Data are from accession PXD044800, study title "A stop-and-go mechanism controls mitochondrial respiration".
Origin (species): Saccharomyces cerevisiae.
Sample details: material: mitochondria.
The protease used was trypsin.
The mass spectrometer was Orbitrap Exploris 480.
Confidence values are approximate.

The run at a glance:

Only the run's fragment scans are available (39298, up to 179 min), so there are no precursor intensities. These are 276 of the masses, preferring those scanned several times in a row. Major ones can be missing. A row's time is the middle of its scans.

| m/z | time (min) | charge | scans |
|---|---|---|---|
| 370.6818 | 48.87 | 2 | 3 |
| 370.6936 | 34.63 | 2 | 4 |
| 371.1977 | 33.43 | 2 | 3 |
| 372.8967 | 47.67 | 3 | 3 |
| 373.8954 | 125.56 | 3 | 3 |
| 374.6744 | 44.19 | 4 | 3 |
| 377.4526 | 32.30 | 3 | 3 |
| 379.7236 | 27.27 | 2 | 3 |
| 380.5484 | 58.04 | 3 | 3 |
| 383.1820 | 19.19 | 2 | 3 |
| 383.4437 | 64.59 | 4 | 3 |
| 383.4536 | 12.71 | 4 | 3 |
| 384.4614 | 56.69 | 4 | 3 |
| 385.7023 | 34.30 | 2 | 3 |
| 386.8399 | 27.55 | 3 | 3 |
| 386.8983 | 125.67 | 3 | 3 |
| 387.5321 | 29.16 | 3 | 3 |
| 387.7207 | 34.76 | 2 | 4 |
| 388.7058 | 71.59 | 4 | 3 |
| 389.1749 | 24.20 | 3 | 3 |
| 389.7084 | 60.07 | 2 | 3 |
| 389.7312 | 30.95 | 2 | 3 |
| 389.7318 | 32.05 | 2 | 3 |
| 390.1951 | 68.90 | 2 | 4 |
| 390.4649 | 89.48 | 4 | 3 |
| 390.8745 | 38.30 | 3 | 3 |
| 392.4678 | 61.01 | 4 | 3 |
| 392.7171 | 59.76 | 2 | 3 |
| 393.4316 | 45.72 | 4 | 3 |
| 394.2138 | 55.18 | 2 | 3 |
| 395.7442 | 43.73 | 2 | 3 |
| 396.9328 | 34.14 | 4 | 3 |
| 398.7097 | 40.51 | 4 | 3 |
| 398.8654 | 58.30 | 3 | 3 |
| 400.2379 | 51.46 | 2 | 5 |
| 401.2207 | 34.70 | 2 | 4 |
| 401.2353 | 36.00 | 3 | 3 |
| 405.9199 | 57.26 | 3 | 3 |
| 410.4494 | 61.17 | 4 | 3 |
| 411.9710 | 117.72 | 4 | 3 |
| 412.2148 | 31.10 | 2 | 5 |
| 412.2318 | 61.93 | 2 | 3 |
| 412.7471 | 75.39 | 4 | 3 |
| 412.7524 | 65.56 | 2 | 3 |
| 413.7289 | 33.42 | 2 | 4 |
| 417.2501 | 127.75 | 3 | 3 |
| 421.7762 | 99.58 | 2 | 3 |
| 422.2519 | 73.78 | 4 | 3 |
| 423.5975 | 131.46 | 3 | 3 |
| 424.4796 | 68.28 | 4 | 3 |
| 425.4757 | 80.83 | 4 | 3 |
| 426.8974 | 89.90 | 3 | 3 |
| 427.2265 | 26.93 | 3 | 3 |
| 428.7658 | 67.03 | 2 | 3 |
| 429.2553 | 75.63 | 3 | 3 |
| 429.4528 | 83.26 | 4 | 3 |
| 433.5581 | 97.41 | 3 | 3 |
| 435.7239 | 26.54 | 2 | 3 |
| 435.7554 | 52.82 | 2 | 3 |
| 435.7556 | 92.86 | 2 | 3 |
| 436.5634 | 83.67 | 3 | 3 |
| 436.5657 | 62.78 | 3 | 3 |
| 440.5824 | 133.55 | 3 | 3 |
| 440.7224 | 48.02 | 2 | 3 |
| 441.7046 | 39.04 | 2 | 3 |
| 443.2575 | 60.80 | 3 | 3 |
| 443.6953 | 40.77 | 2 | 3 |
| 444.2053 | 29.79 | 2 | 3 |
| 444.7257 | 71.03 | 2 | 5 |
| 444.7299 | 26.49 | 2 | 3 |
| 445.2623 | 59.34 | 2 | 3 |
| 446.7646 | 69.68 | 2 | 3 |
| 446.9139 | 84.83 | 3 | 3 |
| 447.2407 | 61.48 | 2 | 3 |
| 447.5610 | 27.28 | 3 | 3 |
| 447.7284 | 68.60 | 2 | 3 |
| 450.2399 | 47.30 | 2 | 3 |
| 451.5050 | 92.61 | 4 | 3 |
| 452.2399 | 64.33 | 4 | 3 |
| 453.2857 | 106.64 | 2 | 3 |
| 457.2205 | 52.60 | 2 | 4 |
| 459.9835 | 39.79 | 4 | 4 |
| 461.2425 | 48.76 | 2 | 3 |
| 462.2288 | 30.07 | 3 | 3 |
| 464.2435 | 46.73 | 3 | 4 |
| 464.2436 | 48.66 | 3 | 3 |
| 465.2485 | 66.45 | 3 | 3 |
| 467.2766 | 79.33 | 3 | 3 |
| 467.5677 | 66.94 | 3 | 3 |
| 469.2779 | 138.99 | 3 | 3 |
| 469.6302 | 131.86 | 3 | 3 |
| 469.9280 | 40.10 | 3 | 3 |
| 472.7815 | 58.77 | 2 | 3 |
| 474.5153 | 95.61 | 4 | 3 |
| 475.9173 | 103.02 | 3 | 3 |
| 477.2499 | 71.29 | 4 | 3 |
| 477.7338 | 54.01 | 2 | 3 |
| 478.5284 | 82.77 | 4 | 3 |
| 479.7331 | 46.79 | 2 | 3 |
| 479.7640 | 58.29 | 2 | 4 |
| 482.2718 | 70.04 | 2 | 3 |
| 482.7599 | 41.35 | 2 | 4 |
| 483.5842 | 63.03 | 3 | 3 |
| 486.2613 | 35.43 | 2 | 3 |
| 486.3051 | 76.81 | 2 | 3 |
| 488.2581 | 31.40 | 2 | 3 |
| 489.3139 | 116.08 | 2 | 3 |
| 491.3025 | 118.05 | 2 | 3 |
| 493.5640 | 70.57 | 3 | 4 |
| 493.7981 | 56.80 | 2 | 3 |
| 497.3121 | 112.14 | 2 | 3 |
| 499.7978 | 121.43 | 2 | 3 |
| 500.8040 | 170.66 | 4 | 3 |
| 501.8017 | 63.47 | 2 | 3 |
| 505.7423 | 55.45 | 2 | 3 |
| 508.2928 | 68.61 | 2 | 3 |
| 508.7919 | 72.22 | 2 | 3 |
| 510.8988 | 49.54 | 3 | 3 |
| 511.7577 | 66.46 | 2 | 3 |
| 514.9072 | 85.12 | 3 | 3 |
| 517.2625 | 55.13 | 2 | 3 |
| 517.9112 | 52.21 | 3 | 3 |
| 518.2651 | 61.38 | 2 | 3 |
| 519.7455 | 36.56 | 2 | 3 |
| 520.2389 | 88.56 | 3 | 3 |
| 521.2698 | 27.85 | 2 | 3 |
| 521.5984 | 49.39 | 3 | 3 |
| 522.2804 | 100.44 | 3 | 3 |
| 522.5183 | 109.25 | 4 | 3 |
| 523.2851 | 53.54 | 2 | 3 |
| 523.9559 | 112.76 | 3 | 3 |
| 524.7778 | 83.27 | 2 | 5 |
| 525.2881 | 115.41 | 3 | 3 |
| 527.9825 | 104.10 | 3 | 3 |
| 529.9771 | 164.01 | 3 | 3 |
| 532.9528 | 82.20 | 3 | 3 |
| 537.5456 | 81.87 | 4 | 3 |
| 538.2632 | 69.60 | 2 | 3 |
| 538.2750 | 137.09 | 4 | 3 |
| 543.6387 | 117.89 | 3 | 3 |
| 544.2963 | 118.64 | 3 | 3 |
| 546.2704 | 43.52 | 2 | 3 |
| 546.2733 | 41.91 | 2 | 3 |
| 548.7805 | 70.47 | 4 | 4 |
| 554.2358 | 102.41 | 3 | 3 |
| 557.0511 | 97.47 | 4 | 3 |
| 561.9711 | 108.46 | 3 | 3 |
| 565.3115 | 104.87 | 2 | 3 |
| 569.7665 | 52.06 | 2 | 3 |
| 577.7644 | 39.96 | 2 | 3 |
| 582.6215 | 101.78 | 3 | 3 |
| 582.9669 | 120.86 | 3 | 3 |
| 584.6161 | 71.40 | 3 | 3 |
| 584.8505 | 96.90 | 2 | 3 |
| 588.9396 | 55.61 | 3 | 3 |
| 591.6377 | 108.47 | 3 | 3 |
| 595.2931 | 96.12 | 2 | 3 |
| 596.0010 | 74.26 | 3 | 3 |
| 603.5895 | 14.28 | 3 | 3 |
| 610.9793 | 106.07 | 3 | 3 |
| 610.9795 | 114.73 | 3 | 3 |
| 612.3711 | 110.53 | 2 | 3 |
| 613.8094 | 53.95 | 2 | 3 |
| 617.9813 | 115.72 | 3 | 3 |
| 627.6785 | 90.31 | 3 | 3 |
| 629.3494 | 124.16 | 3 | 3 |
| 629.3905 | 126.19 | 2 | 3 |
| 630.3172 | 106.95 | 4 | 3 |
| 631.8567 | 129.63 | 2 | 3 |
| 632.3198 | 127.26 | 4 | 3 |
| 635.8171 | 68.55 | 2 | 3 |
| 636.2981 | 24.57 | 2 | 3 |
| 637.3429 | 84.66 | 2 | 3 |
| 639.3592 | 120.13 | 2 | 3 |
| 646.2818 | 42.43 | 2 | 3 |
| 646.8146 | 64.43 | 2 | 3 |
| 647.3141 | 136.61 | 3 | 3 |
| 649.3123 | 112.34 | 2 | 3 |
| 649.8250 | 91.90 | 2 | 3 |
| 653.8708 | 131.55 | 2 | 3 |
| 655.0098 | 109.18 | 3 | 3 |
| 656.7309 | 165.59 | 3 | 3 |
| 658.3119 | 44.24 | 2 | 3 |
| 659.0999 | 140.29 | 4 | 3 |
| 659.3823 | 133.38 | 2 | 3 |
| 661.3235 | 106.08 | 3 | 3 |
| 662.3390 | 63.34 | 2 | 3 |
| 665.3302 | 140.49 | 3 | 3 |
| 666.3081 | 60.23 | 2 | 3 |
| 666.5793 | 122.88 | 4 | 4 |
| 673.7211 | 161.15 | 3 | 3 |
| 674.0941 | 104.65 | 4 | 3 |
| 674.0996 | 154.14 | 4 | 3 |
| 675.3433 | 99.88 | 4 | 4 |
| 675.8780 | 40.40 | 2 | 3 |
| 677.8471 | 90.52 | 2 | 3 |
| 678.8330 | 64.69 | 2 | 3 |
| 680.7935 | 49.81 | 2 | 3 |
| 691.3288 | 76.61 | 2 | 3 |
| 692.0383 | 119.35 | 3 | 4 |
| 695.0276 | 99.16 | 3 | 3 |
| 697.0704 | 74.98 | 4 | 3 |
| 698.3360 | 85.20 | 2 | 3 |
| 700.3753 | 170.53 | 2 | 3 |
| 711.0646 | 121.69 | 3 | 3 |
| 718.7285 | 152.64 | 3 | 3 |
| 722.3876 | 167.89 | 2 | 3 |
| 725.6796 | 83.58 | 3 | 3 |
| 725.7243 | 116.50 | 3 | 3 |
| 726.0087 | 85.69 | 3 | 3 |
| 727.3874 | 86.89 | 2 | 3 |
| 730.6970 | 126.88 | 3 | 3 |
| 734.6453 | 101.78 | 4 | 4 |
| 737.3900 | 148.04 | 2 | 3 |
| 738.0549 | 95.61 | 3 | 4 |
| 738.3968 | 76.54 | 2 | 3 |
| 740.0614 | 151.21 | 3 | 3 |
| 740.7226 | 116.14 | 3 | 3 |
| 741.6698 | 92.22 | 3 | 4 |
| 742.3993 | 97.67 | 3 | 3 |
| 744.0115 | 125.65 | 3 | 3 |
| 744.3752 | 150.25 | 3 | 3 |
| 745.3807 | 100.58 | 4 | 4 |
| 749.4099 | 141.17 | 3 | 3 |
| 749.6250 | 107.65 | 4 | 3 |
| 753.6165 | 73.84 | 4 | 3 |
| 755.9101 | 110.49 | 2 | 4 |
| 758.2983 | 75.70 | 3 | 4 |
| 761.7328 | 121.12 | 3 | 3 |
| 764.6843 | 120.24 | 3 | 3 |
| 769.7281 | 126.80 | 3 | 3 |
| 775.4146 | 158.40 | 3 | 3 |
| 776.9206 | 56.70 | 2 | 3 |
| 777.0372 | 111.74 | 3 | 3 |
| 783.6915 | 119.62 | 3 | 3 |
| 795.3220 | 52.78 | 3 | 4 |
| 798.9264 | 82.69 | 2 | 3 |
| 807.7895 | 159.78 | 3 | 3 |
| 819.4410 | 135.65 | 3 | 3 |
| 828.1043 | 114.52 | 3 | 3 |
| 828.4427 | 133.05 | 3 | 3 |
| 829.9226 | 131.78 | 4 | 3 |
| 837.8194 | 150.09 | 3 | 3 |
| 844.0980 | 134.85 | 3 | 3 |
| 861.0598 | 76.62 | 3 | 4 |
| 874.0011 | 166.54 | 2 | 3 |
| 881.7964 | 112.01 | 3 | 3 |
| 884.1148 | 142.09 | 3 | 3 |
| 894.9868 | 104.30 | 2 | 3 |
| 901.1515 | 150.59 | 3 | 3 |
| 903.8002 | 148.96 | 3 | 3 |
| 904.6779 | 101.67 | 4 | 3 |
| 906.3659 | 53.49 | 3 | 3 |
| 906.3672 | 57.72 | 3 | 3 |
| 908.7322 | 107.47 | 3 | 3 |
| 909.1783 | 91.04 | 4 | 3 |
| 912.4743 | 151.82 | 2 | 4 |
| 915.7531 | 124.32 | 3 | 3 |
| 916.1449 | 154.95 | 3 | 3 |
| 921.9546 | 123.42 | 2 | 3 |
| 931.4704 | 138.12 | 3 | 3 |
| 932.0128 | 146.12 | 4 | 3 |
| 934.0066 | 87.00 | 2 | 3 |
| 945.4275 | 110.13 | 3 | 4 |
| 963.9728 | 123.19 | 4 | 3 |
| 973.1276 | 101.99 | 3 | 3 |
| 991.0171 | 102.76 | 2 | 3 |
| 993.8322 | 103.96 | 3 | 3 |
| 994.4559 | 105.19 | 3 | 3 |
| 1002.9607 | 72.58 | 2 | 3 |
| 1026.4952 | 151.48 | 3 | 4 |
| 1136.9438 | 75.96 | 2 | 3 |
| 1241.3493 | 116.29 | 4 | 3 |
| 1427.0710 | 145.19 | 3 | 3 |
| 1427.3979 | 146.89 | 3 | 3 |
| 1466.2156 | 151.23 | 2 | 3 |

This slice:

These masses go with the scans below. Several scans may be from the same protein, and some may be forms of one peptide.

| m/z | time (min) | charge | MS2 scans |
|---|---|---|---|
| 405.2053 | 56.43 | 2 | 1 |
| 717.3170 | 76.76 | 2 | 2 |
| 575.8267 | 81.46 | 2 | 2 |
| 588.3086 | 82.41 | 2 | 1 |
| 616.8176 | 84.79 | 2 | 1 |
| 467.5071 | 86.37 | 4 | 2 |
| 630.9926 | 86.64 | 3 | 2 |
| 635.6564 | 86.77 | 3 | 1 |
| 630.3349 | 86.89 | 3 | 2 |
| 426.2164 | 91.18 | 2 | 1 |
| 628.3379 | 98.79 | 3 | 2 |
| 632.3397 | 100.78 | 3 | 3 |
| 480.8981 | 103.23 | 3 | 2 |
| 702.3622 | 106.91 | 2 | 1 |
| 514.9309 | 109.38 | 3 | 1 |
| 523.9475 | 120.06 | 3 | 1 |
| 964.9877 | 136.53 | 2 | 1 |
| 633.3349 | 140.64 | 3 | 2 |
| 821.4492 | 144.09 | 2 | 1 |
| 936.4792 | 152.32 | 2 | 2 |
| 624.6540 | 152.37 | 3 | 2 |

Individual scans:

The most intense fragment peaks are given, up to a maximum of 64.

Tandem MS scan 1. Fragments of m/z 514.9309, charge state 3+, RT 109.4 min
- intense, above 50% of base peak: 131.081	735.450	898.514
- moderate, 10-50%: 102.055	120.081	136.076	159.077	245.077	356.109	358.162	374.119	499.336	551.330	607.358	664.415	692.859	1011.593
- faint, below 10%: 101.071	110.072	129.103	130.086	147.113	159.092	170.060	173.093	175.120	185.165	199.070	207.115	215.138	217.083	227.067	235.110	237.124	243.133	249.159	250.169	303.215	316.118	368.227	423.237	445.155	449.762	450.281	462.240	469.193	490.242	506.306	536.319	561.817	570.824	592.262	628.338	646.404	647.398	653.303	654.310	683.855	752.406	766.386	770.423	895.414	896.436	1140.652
Suggested sequence: SAEDQ[+0.9840]LYAITFRK (prob. 0.99)
Interpreted peaks:
* 102.055 = imm E
* 120.081 = imm F
* 129.103 = y1-H2O
* 130.086 = y1-NH3
* 131.081 = a2
* 136.076 = imm Y
* 147.113 = y1
* 159.077 = b2
* 207.115 = internal-YA-CO
* 215.138 = internal-IT
* 217.083 = internal-ED-CO
* 227.067 = internal-ED-H2O
* 235.110 = internal-YA
* 243.133 = internal-Q[+0.9840]L
* 245.077 = internal-ED
* 303.215 = y2
* 356.109 = internal-EDQ[+0.9840]-H2O
* 358.162 = internal-DQ[+0.9840]L
* 368.227 = y6^2
* 374.119 = internal-EDQ[+0.9840]
* 445.155 = internal-AEDQ[+0.9840]
* 449.762 = y7^2
* 450.281 = y3
* 462.240 = y11^3
* 506.306 = y8^2
* 551.330 = y4
* 561.817 = y9-H2O^2
* 570.824 = y9^2
* 628.338 = y10^2
* 646.404 = y5-H2O
* 664.415 = y5
* 683.855 = y11-H2O^2
* 692.859 = y11^2
* 735.450 = y6
* 898.514 = y7
* 1011.593 = y8
* 1140.652 = y9

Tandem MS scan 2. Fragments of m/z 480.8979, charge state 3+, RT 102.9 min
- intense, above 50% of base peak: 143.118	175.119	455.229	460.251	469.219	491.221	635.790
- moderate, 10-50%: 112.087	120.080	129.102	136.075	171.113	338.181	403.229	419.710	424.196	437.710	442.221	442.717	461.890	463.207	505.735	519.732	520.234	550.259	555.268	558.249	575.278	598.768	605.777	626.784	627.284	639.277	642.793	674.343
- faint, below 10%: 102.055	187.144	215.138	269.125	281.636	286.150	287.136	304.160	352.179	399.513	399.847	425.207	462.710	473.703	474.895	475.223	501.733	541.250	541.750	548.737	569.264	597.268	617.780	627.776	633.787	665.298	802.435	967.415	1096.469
Suggested sequence: GLGNPLLYDGVER and a calcium ion in place of two protons (+37.947 Da), position not fixed by the fragments (prob. 0.90)
Interpreted peaks:
* 102.055 = imm E
* 112.087 = imm R-NH3
* 136.075 = imm Y
* 143.118 = a2
* 171.113 = b2
* 175.119 = y1
* 269.125 = internal-GNP
* 286.150 = y2-H2O
* 287.136 = y2-NH3
* 304.160 = y2
* 403.229 = y3
* 424.196 = y11^3
* 460.251 = y4
* 461.890 = y12^3
* 474.895 = p-H2O^3
* 475.223 = p-NH3^3
* 501.733 = y8^2
* 541.250 = y9-H2O^2
* 541.750 = y9-NH3^2
* 550.259 = y9^2
* 598.768 = y10-NH3^2
* 626.784 = y11-H2O^2
* 627.284 = y11-H2O^2 iso1
* 635.790 = y11^2

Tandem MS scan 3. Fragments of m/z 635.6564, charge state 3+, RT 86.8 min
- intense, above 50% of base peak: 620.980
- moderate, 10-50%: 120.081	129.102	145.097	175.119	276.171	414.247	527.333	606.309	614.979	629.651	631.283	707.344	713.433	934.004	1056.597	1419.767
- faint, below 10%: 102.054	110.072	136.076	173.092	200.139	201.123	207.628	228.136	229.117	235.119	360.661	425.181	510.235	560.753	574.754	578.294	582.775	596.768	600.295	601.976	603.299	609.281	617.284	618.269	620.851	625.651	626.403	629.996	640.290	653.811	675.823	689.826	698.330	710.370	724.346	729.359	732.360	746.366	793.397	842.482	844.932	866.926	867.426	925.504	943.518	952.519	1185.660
Suggested sequence: unknown

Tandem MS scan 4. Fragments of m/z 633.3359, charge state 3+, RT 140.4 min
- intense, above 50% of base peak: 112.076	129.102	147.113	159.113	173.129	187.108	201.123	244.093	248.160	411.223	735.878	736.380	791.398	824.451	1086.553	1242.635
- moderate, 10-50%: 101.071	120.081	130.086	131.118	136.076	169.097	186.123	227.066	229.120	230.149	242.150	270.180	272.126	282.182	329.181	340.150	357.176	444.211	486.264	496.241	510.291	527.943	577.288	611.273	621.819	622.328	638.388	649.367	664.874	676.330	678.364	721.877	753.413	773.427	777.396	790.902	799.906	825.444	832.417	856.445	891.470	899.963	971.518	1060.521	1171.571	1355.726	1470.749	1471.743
Suggested sequence: VSLQDIK[+27.9949]DFADKVYTK (prob. 0.90)
Interpreted peaks:
* 101.071 = imm Q
* 120.081 = imm F
* 129.102 = y1-H2O
* 130.086 = y1-NH3
* 136.076 = imm Y
* 147.113 = y1
* 159.113 = a2
* 169.097 = b2-H2O
* 173.129 = internal-SL-CO
* 187.108 = b2
* 201.123 = internal-SL
* 229.120 = internal-DI
* 230.149 = y2-H2O
* 242.150 = internal-LQ
* 244.093 = internal-QD
* 248.160 = y2
* 270.180 = internal-IK[+27.9949]
* 272.126 = internal-K[+27.9949]D
* 282.182 = b3-H2O
* 329.181 = internal-SLQ
* 357.176 = internal-LQD
* 411.223 = y3
* 444.211 = internal-SLQD
* 486.264 = y8^2
* 510.291 = y4
* 621.819 = y10^2
* 638.388 = y5
* 678.364 = y11^2
* 735.878 = y12^2
* 736.380 = y12^2 iso1
* 753.413 = y6
* 790.902 = y13-H2O^2
* 791.398 = y13-NH3^2
* 799.906 = y13^2
* 824.451 = y7
* 856.445 = y14^2
* 899.963 = y15^2
* 971.518 = y8
* 1086.553 = y9
* 1242.635 = y10
* 1355.726 = y11
* 1470.749 = y12
* 1471.743 = y12 iso1

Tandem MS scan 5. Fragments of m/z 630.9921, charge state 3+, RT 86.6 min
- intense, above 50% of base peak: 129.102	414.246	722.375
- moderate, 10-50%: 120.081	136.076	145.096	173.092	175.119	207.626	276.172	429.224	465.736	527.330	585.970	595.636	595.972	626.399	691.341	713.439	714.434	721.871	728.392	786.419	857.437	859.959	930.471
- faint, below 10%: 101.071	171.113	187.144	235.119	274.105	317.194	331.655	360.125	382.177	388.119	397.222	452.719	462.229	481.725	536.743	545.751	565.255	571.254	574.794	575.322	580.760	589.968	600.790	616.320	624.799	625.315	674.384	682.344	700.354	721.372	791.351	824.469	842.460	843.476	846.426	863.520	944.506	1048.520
Suggested sequence: TAFKPHELTESVLPAAR, carrying an aluminium ion in place of three protons (+23.958 Da) at an undetermined site (prob. 0.90)
Interpreted peaks:
* 120.081 = imm F
* 145.096 = a2
* 173.092 = b2
* 175.119 = y1
* 207.626 = y4^2
* 235.119 = internal-PH
* 276.172 = internal-FK
* 317.194 = y3
* 388.119 = internal-PHE[+23.9581]
* 397.222 = y4-NH3
* 414.246 = y4
* 527.330 = y5
* 625.315 = p-NH3^3
* 626.399 = y6
* 713.439 = y7
* 786.419 = y14^2
* 824.469 = y8-H2O

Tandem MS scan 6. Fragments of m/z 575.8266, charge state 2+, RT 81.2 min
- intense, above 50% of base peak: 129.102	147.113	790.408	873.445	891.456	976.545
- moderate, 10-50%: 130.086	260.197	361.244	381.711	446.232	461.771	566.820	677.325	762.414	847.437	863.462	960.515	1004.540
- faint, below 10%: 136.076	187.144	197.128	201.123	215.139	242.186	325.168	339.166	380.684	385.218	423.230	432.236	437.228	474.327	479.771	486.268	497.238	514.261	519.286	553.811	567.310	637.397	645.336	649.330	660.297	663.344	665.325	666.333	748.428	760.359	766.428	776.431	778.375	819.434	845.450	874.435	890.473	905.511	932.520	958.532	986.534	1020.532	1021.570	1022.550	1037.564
Suggested sequence: LDREYITLK (prob. 0.99)
Interpreted peaks:
* 129.102 = y1-H2O
* 130.086 = y1-NH3
* 136.076 = imm Y
* 147.113 = y1
* 187.144 = internal-IT-CO
* 197.128 = internal-IT-H2O
* 201.123 = a2
* 215.139 = internal-IT
* 242.186 = y2-H2O
* 260.197 = y2
* 339.166 = b5^2
* 361.244 = y3
* 385.218 = b3
* 437.228 = b7-H2O^2
* 446.232 = b7^2
* 461.771 = y7^2
* 474.327 = y4
* 486.268 = a4
* 497.238 = b4-NH3
* 514.261 = b4
* 519.286 = y8^2
* 566.820 = p-H2O^2
* 567.310 = p-NH3^2
* 637.397 = y5
* 649.330 = a5
* 660.297 = b5-NH3
* 677.325 = b5
* 748.428 = y6-H2O
* 762.414 = a6
* 766.428 = y6
* 790.408 = b6
* 863.462 = a7
* 873.445 = b7-H2O
* 874.435 = b7-NH3
* 891.456 = b7
* 905.511 = y7-NH3
* 976.545 = a8
* 986.534 = b8-H2O
* 1004.540 = b8
* 1020.532 = y8-NH3
* 1037.564 = y8

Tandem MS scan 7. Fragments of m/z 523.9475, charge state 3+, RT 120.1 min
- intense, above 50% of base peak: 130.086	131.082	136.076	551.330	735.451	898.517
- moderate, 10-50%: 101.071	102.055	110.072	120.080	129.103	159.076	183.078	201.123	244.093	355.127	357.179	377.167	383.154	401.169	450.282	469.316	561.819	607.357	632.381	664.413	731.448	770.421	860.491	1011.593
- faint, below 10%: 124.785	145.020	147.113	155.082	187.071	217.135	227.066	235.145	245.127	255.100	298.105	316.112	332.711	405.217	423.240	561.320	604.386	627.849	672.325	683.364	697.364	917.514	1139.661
Suggested sequence: no reliable match

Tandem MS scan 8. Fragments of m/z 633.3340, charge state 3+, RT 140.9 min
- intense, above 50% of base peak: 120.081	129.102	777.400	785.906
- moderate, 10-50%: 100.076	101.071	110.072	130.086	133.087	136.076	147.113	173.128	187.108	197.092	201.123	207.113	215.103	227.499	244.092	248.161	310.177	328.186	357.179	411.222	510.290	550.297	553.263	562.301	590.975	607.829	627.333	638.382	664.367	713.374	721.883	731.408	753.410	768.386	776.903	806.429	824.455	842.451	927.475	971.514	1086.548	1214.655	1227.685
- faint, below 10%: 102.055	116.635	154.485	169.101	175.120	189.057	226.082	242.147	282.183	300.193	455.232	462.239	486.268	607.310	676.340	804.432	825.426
The same precursor as scan 4. A modification may sit on another residue here, which would move the fragments between the two sites. Shared peaks include that scan's y3, y4, y5, y6, y7, y8, y8^2 and y9.
Suggested sequence: [+27.9949]-VSLQDIKDFADKVYTK (prob. 0.75) or VS[+27.9949]LQDIKDFADKVYTK (prob. 0.10)
Interpreted peaks (top candidate):
* 100.076 = a1
* 101.071 = imm Q
* 120.081 = imm F
* 129.102 = y1-H2O
* 130.086 = y1-NH3
* 136.076 = imm Y
* 147.113 = y1
* 173.128 = internal-SL-CO
* 187.108 = a2
* 197.092 = b2-H2O
* 201.123 = internal-SL
* 215.103 = b2
* 244.092 = internal-QD
* 248.161 = y2
* 300.193 = a3
* 310.177 = b3-H2O
* 328.186 = b3
* 357.179 = internal-LQD
* 411.222 = y3
* 455.232 = b8-H2O^2
* 486.268 = y8^2
* 510.290 = y4
* 553.263 = b5-H2O
* 607.829 = y10^2
* 627.333 = p-H2O^3
* 638.382 = y5
* 664.367 = y11^2
* 713.374 = y12-NH3^2
* 721.883 = y12^2
* 753.410 = y6
* 776.903 = y13-H2O^2
* 777.400 = y13-NH3^2
* 785.906 = y13^2
* 806.429 = y7-H2O
* 824.455 = y7
* 842.451 = y14^2
* 927.475 = b8
* 971.514 = y8
* 1086.548 = y9
* 1214.655 = y10

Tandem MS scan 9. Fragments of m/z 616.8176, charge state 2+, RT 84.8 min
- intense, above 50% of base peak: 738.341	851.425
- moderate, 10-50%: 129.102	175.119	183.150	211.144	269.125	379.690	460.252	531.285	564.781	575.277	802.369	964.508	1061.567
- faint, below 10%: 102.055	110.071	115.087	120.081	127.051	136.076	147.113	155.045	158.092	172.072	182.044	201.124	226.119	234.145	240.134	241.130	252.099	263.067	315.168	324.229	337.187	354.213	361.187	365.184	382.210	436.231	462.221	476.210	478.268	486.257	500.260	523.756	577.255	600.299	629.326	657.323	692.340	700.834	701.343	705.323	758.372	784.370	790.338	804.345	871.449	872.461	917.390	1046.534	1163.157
Suggested sequence: GNPLLYDGVER (prob. 0.99)
Interpreted peaks:
* 102.055 = imm E
* 136.076 = imm Y
* 155.045 = b2-NH3
* 158.092 = y1-NH3
* 172.072 = b2
* 175.119 = y1
* 183.150 = internal-PL-CO
* 211.144 = internal-PL
* 241.130 = a3
* 252.099 = b3-NH3
* 269.125 = b3
* 324.229 = internal-PLL
* 354.213 = a4
* 365.184 = b4-NH3
* 382.210 = b4
* 460.252 = y4
* 478.268 = b5-NH3
* 531.285 = y9^2
* 575.277 = y5
* 738.341 = y6
* 851.425 = y7
* 964.508 = y8
* 1061.567 = y9

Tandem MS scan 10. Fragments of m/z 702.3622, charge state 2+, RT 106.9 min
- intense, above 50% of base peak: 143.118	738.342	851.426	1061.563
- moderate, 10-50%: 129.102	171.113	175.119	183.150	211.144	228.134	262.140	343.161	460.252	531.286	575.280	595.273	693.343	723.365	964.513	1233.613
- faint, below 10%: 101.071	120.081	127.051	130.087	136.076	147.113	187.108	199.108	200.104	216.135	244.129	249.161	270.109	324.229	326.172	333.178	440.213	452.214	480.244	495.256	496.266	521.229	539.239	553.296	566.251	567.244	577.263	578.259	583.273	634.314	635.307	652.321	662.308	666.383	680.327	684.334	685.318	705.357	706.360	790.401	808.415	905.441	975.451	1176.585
Compared with scan 2, the neutral mass is about 36.96 Da lighter. Recurring here: scan 2's b2, y1 and y4.
Suggested sequence: GLGN[+0.9840]PLLYDGVER (prob. 0.99)
Interpreted peaks:
* 136.076 = imm Y
* 143.118 = a2
* 171.113 = b2
* 175.119 = y1
* 183.150 = internal-PL-CO
* 211.144 = internal-PL
* 228.134 = b3
* 270.109 = internal-GN[+0.9840]P
* 324.229 = internal-PLL
* 326.172 = internal-N[+0.9840]PL
* 343.161 = b4
* 440.213 = b5
* 460.252 = y4
* 531.286 = y9^2
* 553.296 = b6
* 575.280 = y5
* 666.383 = b7
* 738.342 = y6
* 851.426 = y7
* 964.513 = y8
* 1061.563 = y9
* 1176.585 = y10
* 1233.613 = y11

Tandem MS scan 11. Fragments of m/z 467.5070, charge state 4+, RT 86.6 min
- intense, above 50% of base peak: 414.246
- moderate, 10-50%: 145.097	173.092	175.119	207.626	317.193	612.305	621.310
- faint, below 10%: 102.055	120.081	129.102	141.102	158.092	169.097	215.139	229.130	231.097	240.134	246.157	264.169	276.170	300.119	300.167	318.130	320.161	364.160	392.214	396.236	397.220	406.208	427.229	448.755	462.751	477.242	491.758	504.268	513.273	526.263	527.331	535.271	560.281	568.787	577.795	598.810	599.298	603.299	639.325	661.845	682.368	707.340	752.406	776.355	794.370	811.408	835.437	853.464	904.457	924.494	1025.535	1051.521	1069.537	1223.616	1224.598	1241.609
Compared with scan 5, this peptide measures about 23.96 Da lighter. The peaks in common include that scan's b2, y1, y3, y4, y4^2 and y5.
Suggested sequence: TAFKPHELTESVLPAAR (prob. 0.99)
Interpreted peaks:
* 102.055 = imm E
* 120.081 = imm F
* 141.102 = internal-PA-CO
* 145.097 = a2
* 158.092 = y1-NH3
* 169.097 = internal-PA
* 173.092 = b2
* 175.119 = y1
* 207.626 = y4^2
* 215.139 = internal-LT
* 229.130 = y2-NH3
* 231.097 = internal-TE
* 240.134 = internal-PAA
* 246.157 = y2
* 264.169 = y5^2
* 276.170 = internal-FK
* 300.119 = internal-TES-H2O
* 300.167 = y3-NH3
* 317.193 = y3
* 318.130 = internal-TES
* 320.161 = b3
* 364.160 = internal-PHE
* 396.236 = y4-H2O
* 397.220 = y4-NH3
* 406.208 = b7^2
* 414.246 = y4
* 462.751 = b8^2
* 477.242 = internal-PHEL
* 504.268 = b9-H2O^2
* 513.273 = b9^2
* 527.331 = y5
* 568.787 = b10-H2O^2
* 577.795 = b10^2
* 612.305 = b11-H2O^2
* 621.310 = b11^2
* 682.368 = b6
* 707.340 = internal-PHELTE
* 811.408 = b7
* 924.494 = b8
* 1025.535 = b9
* 1223.616 = b11-H2O
* 1224.598 = b11-NH3
* 1241.609 = b11

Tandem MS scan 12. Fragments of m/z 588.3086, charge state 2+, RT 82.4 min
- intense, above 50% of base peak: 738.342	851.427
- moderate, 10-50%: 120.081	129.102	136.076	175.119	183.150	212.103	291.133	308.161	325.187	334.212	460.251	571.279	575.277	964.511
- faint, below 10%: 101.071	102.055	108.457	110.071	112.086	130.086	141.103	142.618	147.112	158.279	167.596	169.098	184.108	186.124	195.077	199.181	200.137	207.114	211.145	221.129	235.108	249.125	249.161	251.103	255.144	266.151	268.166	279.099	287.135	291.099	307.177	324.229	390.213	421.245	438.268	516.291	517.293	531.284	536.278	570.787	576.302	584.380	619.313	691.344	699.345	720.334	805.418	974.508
Against scan 9, this peptide measures about 57.02 Da lighter. The peaks in common include that scan's y1, y4, y5, y6, y7, y8 and y9^2. Shifted by that mass: scan 9's b3 to 212.103 (b2 here), b4 to 325.187 (b3 here).
Suggested sequence: NPLLYDGVER (prob. 0.99)
Interpreted peaks:
* 102.055 = imm E
* 112.086 = imm R-NH3
* 136.076 = imm Y
* 175.119 = y1
* 183.150 = internal-PL-CO
* 184.108 = a2
* 195.077 = b2-NH3
* 211.145 = internal-PL
* 212.103 = b2
* 251.103 = internal-YD-CO
* 279.099 = internal-YD
* 287.135 = y2-NH3
* 307.177 = b3-H2O
* 308.161 = b3-NH3
* 324.229 = internal-PLL
* 325.187 = b3
* 421.245 = b4-NH3
* 438.268 = b4
* 460.251 = y4
* 531.284 = y9^2
* 575.277 = y5
* 720.334 = y6-H2O
* 738.342 = y6
* 851.427 = y7
* 964.511 = y8

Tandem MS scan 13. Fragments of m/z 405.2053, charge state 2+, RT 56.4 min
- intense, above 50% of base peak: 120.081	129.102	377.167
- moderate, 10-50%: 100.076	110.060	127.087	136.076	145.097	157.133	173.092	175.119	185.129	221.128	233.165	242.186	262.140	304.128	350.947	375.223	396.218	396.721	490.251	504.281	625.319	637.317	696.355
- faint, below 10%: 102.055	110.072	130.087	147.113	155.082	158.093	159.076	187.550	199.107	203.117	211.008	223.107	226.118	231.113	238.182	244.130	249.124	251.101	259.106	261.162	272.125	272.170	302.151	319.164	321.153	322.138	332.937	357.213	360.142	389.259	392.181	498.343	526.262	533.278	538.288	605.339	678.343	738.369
Suggested sequence: ATFLKDD (prob. 0.70) or ATFLDKD (prob. 0.20)
Interpreted peaks (top candidate):
* 120.081 = imm F
* 145.097 = a2
* 155.082 = b2-H2O
* 173.092 = b2
* 272.170 = b5-H2O^2
* 302.151 = b3-H2O
* 319.164 = y5^2
* 357.213 = internal-LKD
* 360.142 = y3-NH3
* 377.167 = y3
* 490.251 = y4
* 504.281 = internal-FLKD
* 637.317 = y5
* 738.369 = y6

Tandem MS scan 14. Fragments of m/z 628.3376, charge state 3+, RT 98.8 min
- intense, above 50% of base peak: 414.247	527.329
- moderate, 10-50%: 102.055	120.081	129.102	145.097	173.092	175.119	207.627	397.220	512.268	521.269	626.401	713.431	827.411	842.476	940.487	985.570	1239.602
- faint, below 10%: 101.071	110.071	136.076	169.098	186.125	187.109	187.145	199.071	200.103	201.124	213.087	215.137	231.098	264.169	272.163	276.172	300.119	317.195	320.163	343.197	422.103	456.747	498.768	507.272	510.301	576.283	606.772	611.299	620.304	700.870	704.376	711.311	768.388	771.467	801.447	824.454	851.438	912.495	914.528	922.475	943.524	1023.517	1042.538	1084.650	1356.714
Suggested sequence: TAFKPH[+15.9949]ELTESVLPAAR (prob. 0.35) or TAFKP[+15.9949]HELTESVLPAAR (prob. 0.20)
Interpreted peaks (top candidate):
* 102.055 = imm E
* 110.071 = imm H
* 120.081 = imm F
* 145.097 = a2
* 169.098 = internal-PA
* 173.092 = b2
* 175.119 = y1
* 187.109 = internal-SV
* 187.145 = internal-LT-CO
* 207.627 = y4^2
* 213.087 = internal-TE-H2O
* 215.137 = internal-LT
* 231.098 = internal-TE
* 264.169 = y5^2
* 276.172 = internal-FK
* 317.195 = y3
* 320.163 = b3
* 397.220 = y4-NH3
* 414.247 = y4
* 510.301 = y5-NH3
* 512.268 = b9-H2O^2
* 521.269 = b9^2
* 527.329 = y5
* 620.304 = b11-H2O^2
* 626.401 = y6
* 713.431 = y7
* 827.411 = b7
* 842.476 = y8
* 912.495 = a8
* 922.475 = b8-H2O
* 940.487 = b8
* 943.524 = y9
* 1023.517 = b9-H2O
* 1239.602 = b11-H2O

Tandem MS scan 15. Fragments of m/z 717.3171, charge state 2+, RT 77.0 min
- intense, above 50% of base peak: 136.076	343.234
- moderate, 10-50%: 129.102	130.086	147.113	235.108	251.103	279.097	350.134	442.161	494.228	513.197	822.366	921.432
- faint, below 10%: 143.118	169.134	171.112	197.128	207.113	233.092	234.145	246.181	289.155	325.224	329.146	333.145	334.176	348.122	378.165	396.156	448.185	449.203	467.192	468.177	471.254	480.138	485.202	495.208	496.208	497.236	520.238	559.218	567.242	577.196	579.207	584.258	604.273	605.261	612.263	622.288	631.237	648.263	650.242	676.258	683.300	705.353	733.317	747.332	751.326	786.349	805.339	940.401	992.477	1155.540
Suggested sequence: YDYAVAEQC[+47.9847]PVK (prob. 0.90)
Interpreted peaks:
* 129.102 = y1-H2O
* 130.086 = y1-NH3
* 136.076 = imm Y
* 143.118 = internal-AV-CO
* 147.113 = y1
* 169.134 = internal-PV-CO
* 171.112 = internal-AV
* 197.128 = internal-PV
* 207.113 = internal-YA-CO
* 235.108 = internal-YA
* 246.181 = y2
* 251.103 = a2
* 279.097 = b2
* 325.224 = y3-H2O
* 329.146 = internal-AEQ
* 334.176 = internal-YAV
* 343.234 = y3
* 348.122 = internal-C[+47.9847]PV
* 350.134 = internal-DYA
* 442.161 = b3
* 449.203 = internal-DYAV
* 480.138 = internal-AEQC[+47.9847]
* 485.202 = a4
* 494.228 = y4
* 513.197 = b4
* 605.261 = y5-NH3
* 612.263 = b5
* 622.288 = y5
* 683.300 = b6
* 733.317 = y6-H2O
* 751.326 = y6
* 805.339 = y7-NH3
* 822.366 = y7
* 921.432 = y8
* 940.401 = b8
* 992.477 = y9
* 1155.540 = y10

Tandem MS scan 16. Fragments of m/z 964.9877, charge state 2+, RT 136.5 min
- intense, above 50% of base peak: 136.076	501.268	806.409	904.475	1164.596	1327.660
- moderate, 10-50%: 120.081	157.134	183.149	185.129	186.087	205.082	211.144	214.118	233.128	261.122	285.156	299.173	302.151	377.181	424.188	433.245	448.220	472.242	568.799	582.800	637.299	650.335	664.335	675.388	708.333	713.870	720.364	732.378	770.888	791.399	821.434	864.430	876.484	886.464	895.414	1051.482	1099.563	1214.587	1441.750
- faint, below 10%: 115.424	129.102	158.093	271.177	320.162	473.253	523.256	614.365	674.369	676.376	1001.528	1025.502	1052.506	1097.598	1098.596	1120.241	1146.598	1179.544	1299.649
Suggested sequence: ATFLKDDLPYYVNALAD (prob. 0.99)
Interpreted peaks:
* 120.081 = imm F
* 136.076 = imm Y
* 157.134 = internal-AL-CO
* 158.093 = internal-NA-CO
* 183.149 = internal-LP-CO
* 185.129 = internal-AL
* 186.087 = internal-NA
* 205.082 = y2
* 211.144 = internal-LP
* 214.118 = internal-VN
* 233.128 = internal-PY-CO
* 261.122 = internal-PY
* 285.156 = internal-VNA
* 299.173 = internal-NAL
* 302.151 = b3-H2O
* 320.162 = b3
* 377.181 = internal-YVN
* 424.188 = internal-PYY
* 433.245 = b4
* 448.220 = internal-YVNA
* 472.242 = internal-LKDD
* 501.268 = b9^2
* 523.256 = internal-PYYV
* 582.800 = b10^2
* 637.299 = internal-PYYVN
* 664.335 = b11^2
* 676.376 = b6
* 708.333 = internal-PYYVNA
* 713.870 = b12^2
* 770.888 = b13^2
* 791.399 = b7
* 806.409 = b14^2
* 876.484 = a8
* 886.464 = b8-H2O
* 904.475 = b8
* 1001.528 = b9
* 1025.502 = y9
* 1146.598 = b10-H2O
* 1164.596 = b10
* 1327.660 = b11

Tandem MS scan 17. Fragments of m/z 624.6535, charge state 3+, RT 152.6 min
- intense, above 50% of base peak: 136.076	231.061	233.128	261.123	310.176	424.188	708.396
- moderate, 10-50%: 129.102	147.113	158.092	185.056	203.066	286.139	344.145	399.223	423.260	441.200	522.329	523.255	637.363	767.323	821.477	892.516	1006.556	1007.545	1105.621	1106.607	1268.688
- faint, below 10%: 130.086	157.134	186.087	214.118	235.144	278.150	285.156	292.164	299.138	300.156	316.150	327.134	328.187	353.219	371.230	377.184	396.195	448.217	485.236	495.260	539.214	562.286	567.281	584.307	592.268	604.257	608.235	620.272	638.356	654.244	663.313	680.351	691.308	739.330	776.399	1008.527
Suggested sequence: DDLPYYVNALADVLYK (prob. 0.99)
Interpreted peaks:
* 129.102 = y1-H2O
* 130.086 = y1-NH3
* 136.076 = imm Y
* 147.113 = y1
* 158.092 = internal-NA-CO
* 186.087 = internal-NA
* 203.066 = a2
* 214.118 = internal-VN
* 231.061 = b2
* 233.128 = internal-PY-CO
* 261.123 = internal-PY
* 285.156 = internal-VNA
* 286.139 = internal-ADV
* 292.164 = y2-H2O
* 299.138 = internal-YY-CO
* 300.156 = internal-LAD
* 310.176 = y2
* 316.150 = a3
* 327.134 = internal-YY
* 328.187 = internal-DVL
* 344.145 = b3
* 377.184 = internal-YVN
* 399.223 = internal-LADV
* 423.260 = y3
* 424.188 = internal-PYY
* 441.200 = b4
* 448.217 = internal-YVNA
* 522.329 = y4
* 523.255 = internal-PYYV
* 604.257 = b5
* 708.396 = y6
* 739.330 = a6
* 767.323 = b6
* 821.477 = y7
* 892.516 = y8
* 1006.556 = y9
* 1105.621 = y10
* 1268.688 = y11

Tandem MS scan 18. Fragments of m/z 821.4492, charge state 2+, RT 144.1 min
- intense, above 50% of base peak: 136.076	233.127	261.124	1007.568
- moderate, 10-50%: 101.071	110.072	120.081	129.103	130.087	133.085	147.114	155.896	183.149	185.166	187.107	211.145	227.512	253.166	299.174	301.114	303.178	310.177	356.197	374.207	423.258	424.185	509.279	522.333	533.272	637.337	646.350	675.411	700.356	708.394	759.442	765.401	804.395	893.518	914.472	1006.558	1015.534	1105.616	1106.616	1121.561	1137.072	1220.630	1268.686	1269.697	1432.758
Relative to scan 17, the neutral mass is about 230.05 Da lighter. The peaks in common include that scan's y1, y2, y3, y4, y6, y9, y10 and y11. Shifted by that mass: scan 17's b4 to 211.145 (b2 here), b5 to 374.207 (b3 here).
Suggested sequence: LPYYVNALADVLYK (prob. 0.99)
Interpreted peaks:
* 129.103 = y1-H2O
* 130.087 = y1-NH3
* 136.076 = imm Y
* 147.114 = y1
* 183.149 = a2
* 211.145 = b2
* 299.174 = internal-NAL
* 310.177 = y2
* 356.197 = b3-H2O
* 374.207 = b3
* 423.258 = y3
* 424.185 = internal-PYY
* 522.333 = y4
* 708.394 = y6
* 804.395 = b7-NH3
* 1006.558 = y9
* 1105.616 = y10
* 1268.686 = y11

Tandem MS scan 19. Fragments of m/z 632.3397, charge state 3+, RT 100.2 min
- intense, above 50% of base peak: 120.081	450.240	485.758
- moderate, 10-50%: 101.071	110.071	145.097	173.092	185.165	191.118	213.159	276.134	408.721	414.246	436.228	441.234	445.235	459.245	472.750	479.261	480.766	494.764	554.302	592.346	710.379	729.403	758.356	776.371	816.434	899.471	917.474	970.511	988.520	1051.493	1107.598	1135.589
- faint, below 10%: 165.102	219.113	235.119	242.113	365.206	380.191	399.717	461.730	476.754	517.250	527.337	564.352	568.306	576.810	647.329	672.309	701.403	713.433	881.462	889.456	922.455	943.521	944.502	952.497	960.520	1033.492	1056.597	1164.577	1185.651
Against scan 11, this peptide measures about 28.00 Da heavier. The peaks in common include that scan's b2, y4 and y5. Shifted by that mass, divided by the ion's charge: scan 11's b8 to 952.497, b8^2 to 476.754.
Suggested sequence: TAFK[+27.9949]PHELTESVLPAAR (prob. 0.50) or T[+27.9949]AFKPHELTESVLPAAR (prob. 0.05) or [+27.9949]-TAFKPHELTESVLPAAR (prob. 0.05)
Interpreted peaks (top candidate):
* 110.071 = imm H
* 120.081 = imm F
* 145.097 = a2
* 173.092 = b2
* 380.191 = internal-HEL
* 414.246 = y4
* 476.754 = b8^2
* 527.337 = y5
* 710.379 = y13^2
* 713.433 = y7
* 816.434 = b15-H2O^2
* 943.521 = y9
* 952.497 = b8
* 1056.597 = y10
* 1164.577 = b10-H2O
* 1185.651 = y11

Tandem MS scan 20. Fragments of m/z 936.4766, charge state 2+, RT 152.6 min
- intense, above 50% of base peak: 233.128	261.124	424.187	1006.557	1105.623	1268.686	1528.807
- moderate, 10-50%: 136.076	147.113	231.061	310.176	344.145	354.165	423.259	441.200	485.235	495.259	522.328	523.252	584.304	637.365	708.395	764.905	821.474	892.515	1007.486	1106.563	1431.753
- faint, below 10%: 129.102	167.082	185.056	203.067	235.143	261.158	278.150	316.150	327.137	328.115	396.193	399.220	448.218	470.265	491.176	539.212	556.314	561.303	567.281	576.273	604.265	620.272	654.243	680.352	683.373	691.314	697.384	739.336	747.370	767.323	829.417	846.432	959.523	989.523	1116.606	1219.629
The same neutral mass as scan 17, at another charge and at about the same time. Recurring here: scan 17's y3, y4, y6, y7, y8, y9, y10 and y11.
Suggested sequence: DDLPYYVNALADVLYK (prob. 0.99)
Interpreted peaks:
* 129.102 = y1-H2O
* 136.076 = imm Y
* 147.113 = y1
* 203.067 = a2
* 231.061 = b2
* 233.128 = internal-PY-CO
* 261.124 = internal-PY
* 310.176 = y2
* 316.150 = a3
* 327.137 = internal-YY
* 344.145 = b3
* 399.220 = internal-LADV
* 423.259 = y3
* 424.187 = internal-PYY
* 441.200 = b4
* 448.218 = internal-YVNA
* 522.328 = y4
* 523.252 = internal-PYYV
* 604.265 = b5
* 708.395 = y6
* 764.905 = y13^2
* 767.323 = b6
* 821.474 = y7
* 892.515 = y8
* 989.523 = y9-NH3
* 1006.557 = y9
* 1105.623 = y10
* 1268.686 = y11
* 1431.753 = y12
* 1528.807 = y13

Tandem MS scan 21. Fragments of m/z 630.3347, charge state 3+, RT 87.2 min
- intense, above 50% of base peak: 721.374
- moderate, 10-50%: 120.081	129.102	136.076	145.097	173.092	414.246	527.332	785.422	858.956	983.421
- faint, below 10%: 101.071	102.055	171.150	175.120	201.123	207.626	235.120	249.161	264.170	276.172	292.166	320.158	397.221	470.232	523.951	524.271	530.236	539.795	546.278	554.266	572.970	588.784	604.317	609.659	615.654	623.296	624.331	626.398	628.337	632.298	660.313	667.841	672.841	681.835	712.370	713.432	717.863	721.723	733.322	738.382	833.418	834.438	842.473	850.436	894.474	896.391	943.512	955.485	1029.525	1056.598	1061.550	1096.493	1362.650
Relative to scan 11, this peptide measures about 21.98 Da heavier. The peaks in common include that scan's b2, b3, y1, y4, y4^2, y5 and y5^2. Shifted by that mass, divided by the ion's charge: that scan's b9^2 to 524.271, b10^2 to 588.784, b11^2 to 632.298.
Suggested sequence: TAFKPHELTESVLPAAR with a sodium ion in place of a proton (+21.982 Da) (unlocalised) (prob. 0.90)
Interpreted peaks:
* 102.055 = imm E
* 120.081 = imm F
* 145.097 = a2
* 173.092 = b2
* 175.120 = y1
* 207.626 = y4^2
* 235.120 = internal-PH
* 264.170 = y5^2
* 276.172 = internal-FK
* 292.166 = a3
* 320.158 = b3
* 397.221 = y4-NH3
* 414.246 = y4
* 523.951 = y14^3
* 524.271 = b9^2
* 527.332 = y5
* 572.970 = y15^3
* 588.784 = b10^2
* 604.317 = y11^2
* 623.296 = b11-H2O^2
* 624.331 = p-H2O^3
* 626.398 = y6
* 632.298 = b11^2
* 672.841 = y12^2
* 681.835 = b12^2
* 712.370 = y13-H2O^2
* 713.432 = y7
* 721.374 = y13^2
* 738.382 = b13^2
* 785.422 = y14^2
* 842.473 = y8
* 850.436 = y15-NH3^2
* 858.956 = y15^2
* 894.474 = y16^2
* 943.512 = y9
* 1029.525 = b9-H2O
* 1056.598 = y10
* 1362.650 = b12

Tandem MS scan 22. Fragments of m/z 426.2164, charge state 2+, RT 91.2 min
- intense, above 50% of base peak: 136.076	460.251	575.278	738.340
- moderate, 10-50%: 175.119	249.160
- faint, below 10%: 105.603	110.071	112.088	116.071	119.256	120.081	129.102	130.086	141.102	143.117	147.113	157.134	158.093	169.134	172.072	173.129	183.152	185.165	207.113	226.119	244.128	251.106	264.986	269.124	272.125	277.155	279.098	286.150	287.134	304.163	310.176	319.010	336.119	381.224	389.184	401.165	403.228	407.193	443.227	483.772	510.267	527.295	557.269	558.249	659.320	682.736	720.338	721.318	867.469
Compared with scan 12, this peptide measures about 324.18 Da lighter. Recurring here: that scan's y1, y4, y5 and y6.
Suggested sequence: LYDGVER (prob. 0.99)
Interpreted peaks:
* 112.088 = imm R-NH3
* 136.076 = imm Y
* 158.093 = y1-NH3
* 175.119 = y1
* 249.160 = a2
* 272.125 = internal-DGV
* 277.155 = b2
* 279.098 = internal-YD
* 286.150 = y2-H2O
* 287.134 = y2-NH3
* 304.163 = y2
* 336.119 = internal-YDG
* 401.165 = internal-DGVE
* 403.228 = y3
* 443.227 = y4-NH3
* 460.251 = y4
* 557.269 = y5-H2O
* 558.249 = y5-NH3
* 575.278 = y5
* 720.338 = y6-H2O
* 721.318 = y6-NH3
* 738.340 = y6

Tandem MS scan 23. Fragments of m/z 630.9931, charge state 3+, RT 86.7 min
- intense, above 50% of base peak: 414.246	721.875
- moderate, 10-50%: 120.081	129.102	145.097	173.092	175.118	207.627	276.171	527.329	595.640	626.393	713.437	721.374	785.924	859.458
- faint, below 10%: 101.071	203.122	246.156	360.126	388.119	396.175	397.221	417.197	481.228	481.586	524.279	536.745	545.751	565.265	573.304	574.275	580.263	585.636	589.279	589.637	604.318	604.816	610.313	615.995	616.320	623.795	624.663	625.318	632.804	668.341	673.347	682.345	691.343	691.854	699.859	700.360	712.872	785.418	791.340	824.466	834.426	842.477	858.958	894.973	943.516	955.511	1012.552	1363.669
Same precursor as scan 5 and at about the same time. Recurring here: that scan's b2, y1, y4, y4^2, y5, y6 and y7.
Suggested sequence: TAFKPHELTESVLPAAR + an aluminium ion in place of three protons (+23.958 Da) (site open) (prob. 0.90)
Interpreted peaks:
* 120.081 = imm F
* 145.097 = a2
* 173.092 = b2
* 175.118 = y1
* 207.627 = y4^2
* 246.156 = y2
* 388.119 = internal-PHE[+23.9581]
* 397.221 = y4-NH3
* 414.246 = y4
* 417.197 = internal-TESV
* 527.329 = y5
* 625.318 = p-NH3^3
* 626.393 = y6
* 713.437 = y7
* 824.466 = y8-H2O
* 842.477 = y8
* 943.516 = y9

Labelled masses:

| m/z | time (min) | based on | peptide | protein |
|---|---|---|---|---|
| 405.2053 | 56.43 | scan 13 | ATFLKDD (uncertain) | QCR2, if the peptide is right |
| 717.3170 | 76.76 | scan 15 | YDYAVAEQC[+47.9847]PVK | QCR2 |
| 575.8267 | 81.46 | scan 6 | LDREYITLK | QCR2 |
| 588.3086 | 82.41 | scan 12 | NPLLYDGVER | QCR2 |
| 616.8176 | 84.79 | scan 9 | GNPLLYDGVER | QCR2 |
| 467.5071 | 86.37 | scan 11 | TAFKPHELTESVLPAAR | QCR2 |
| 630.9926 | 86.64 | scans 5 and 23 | TAFKPHELTESVLPAAR, carrying an aluminium ion in place of three protons (+23.958 Da) at an undetermined site | QCR2 |
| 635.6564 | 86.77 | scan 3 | unassigned | - |
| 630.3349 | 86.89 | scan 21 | TAFKPHELTESVLPAAR and a sodium ion in place of a proton (+21.982 Da), position not fixed by the fragments | QCR2 |
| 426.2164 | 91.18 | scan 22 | LYDGVER | QCR2 |
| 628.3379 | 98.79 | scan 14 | TAFKPH[+15.9949]ELTESVLPAAR (only a guess) | QCR2, if the peptide is right |
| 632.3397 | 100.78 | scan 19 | TAFK[+27.9949]PHELTESVLPAAR (uncertain) | QCR2, if the peptide is right |
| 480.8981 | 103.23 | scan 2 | GLGNPLLYDGVER with a calcium ion in place of two protons (+37.947 Da); the site is not settled | QCR2 |
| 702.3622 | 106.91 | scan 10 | GLGN[+0.9840]PLLYDGVER | QCR2 |
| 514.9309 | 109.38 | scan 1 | SAEDQ[+0.9840]LYAITFRK | QCR2 |
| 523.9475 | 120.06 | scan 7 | unassigned | - |
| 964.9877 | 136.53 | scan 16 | ATFLKDDLPYYVNALAD | QCR2 |
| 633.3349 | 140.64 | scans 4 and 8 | VSLQDIK[+27.9949]DFADKVYTK | QCR2 |
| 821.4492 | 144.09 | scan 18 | LPYYVNALADVLYK | QCR2 |
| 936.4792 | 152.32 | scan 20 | DDLPYYVNALADVLYK | QCR2 |
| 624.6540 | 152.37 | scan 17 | DDLPYYVNALADVLYK | QCR2 |

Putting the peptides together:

- Scans 1, 2, 4, 5, 6, 8, 9, 10, 11, 12, 15, 16, 17, 18, 20, 21, 22 and 23: 12 peptides of Cytochrome b-c1 complex subunit 2, mitochondrial (QCR2, P07257). These scans cover residues 82-182 of its 368 residues. Scans 13, 14 and 19 may belong here too.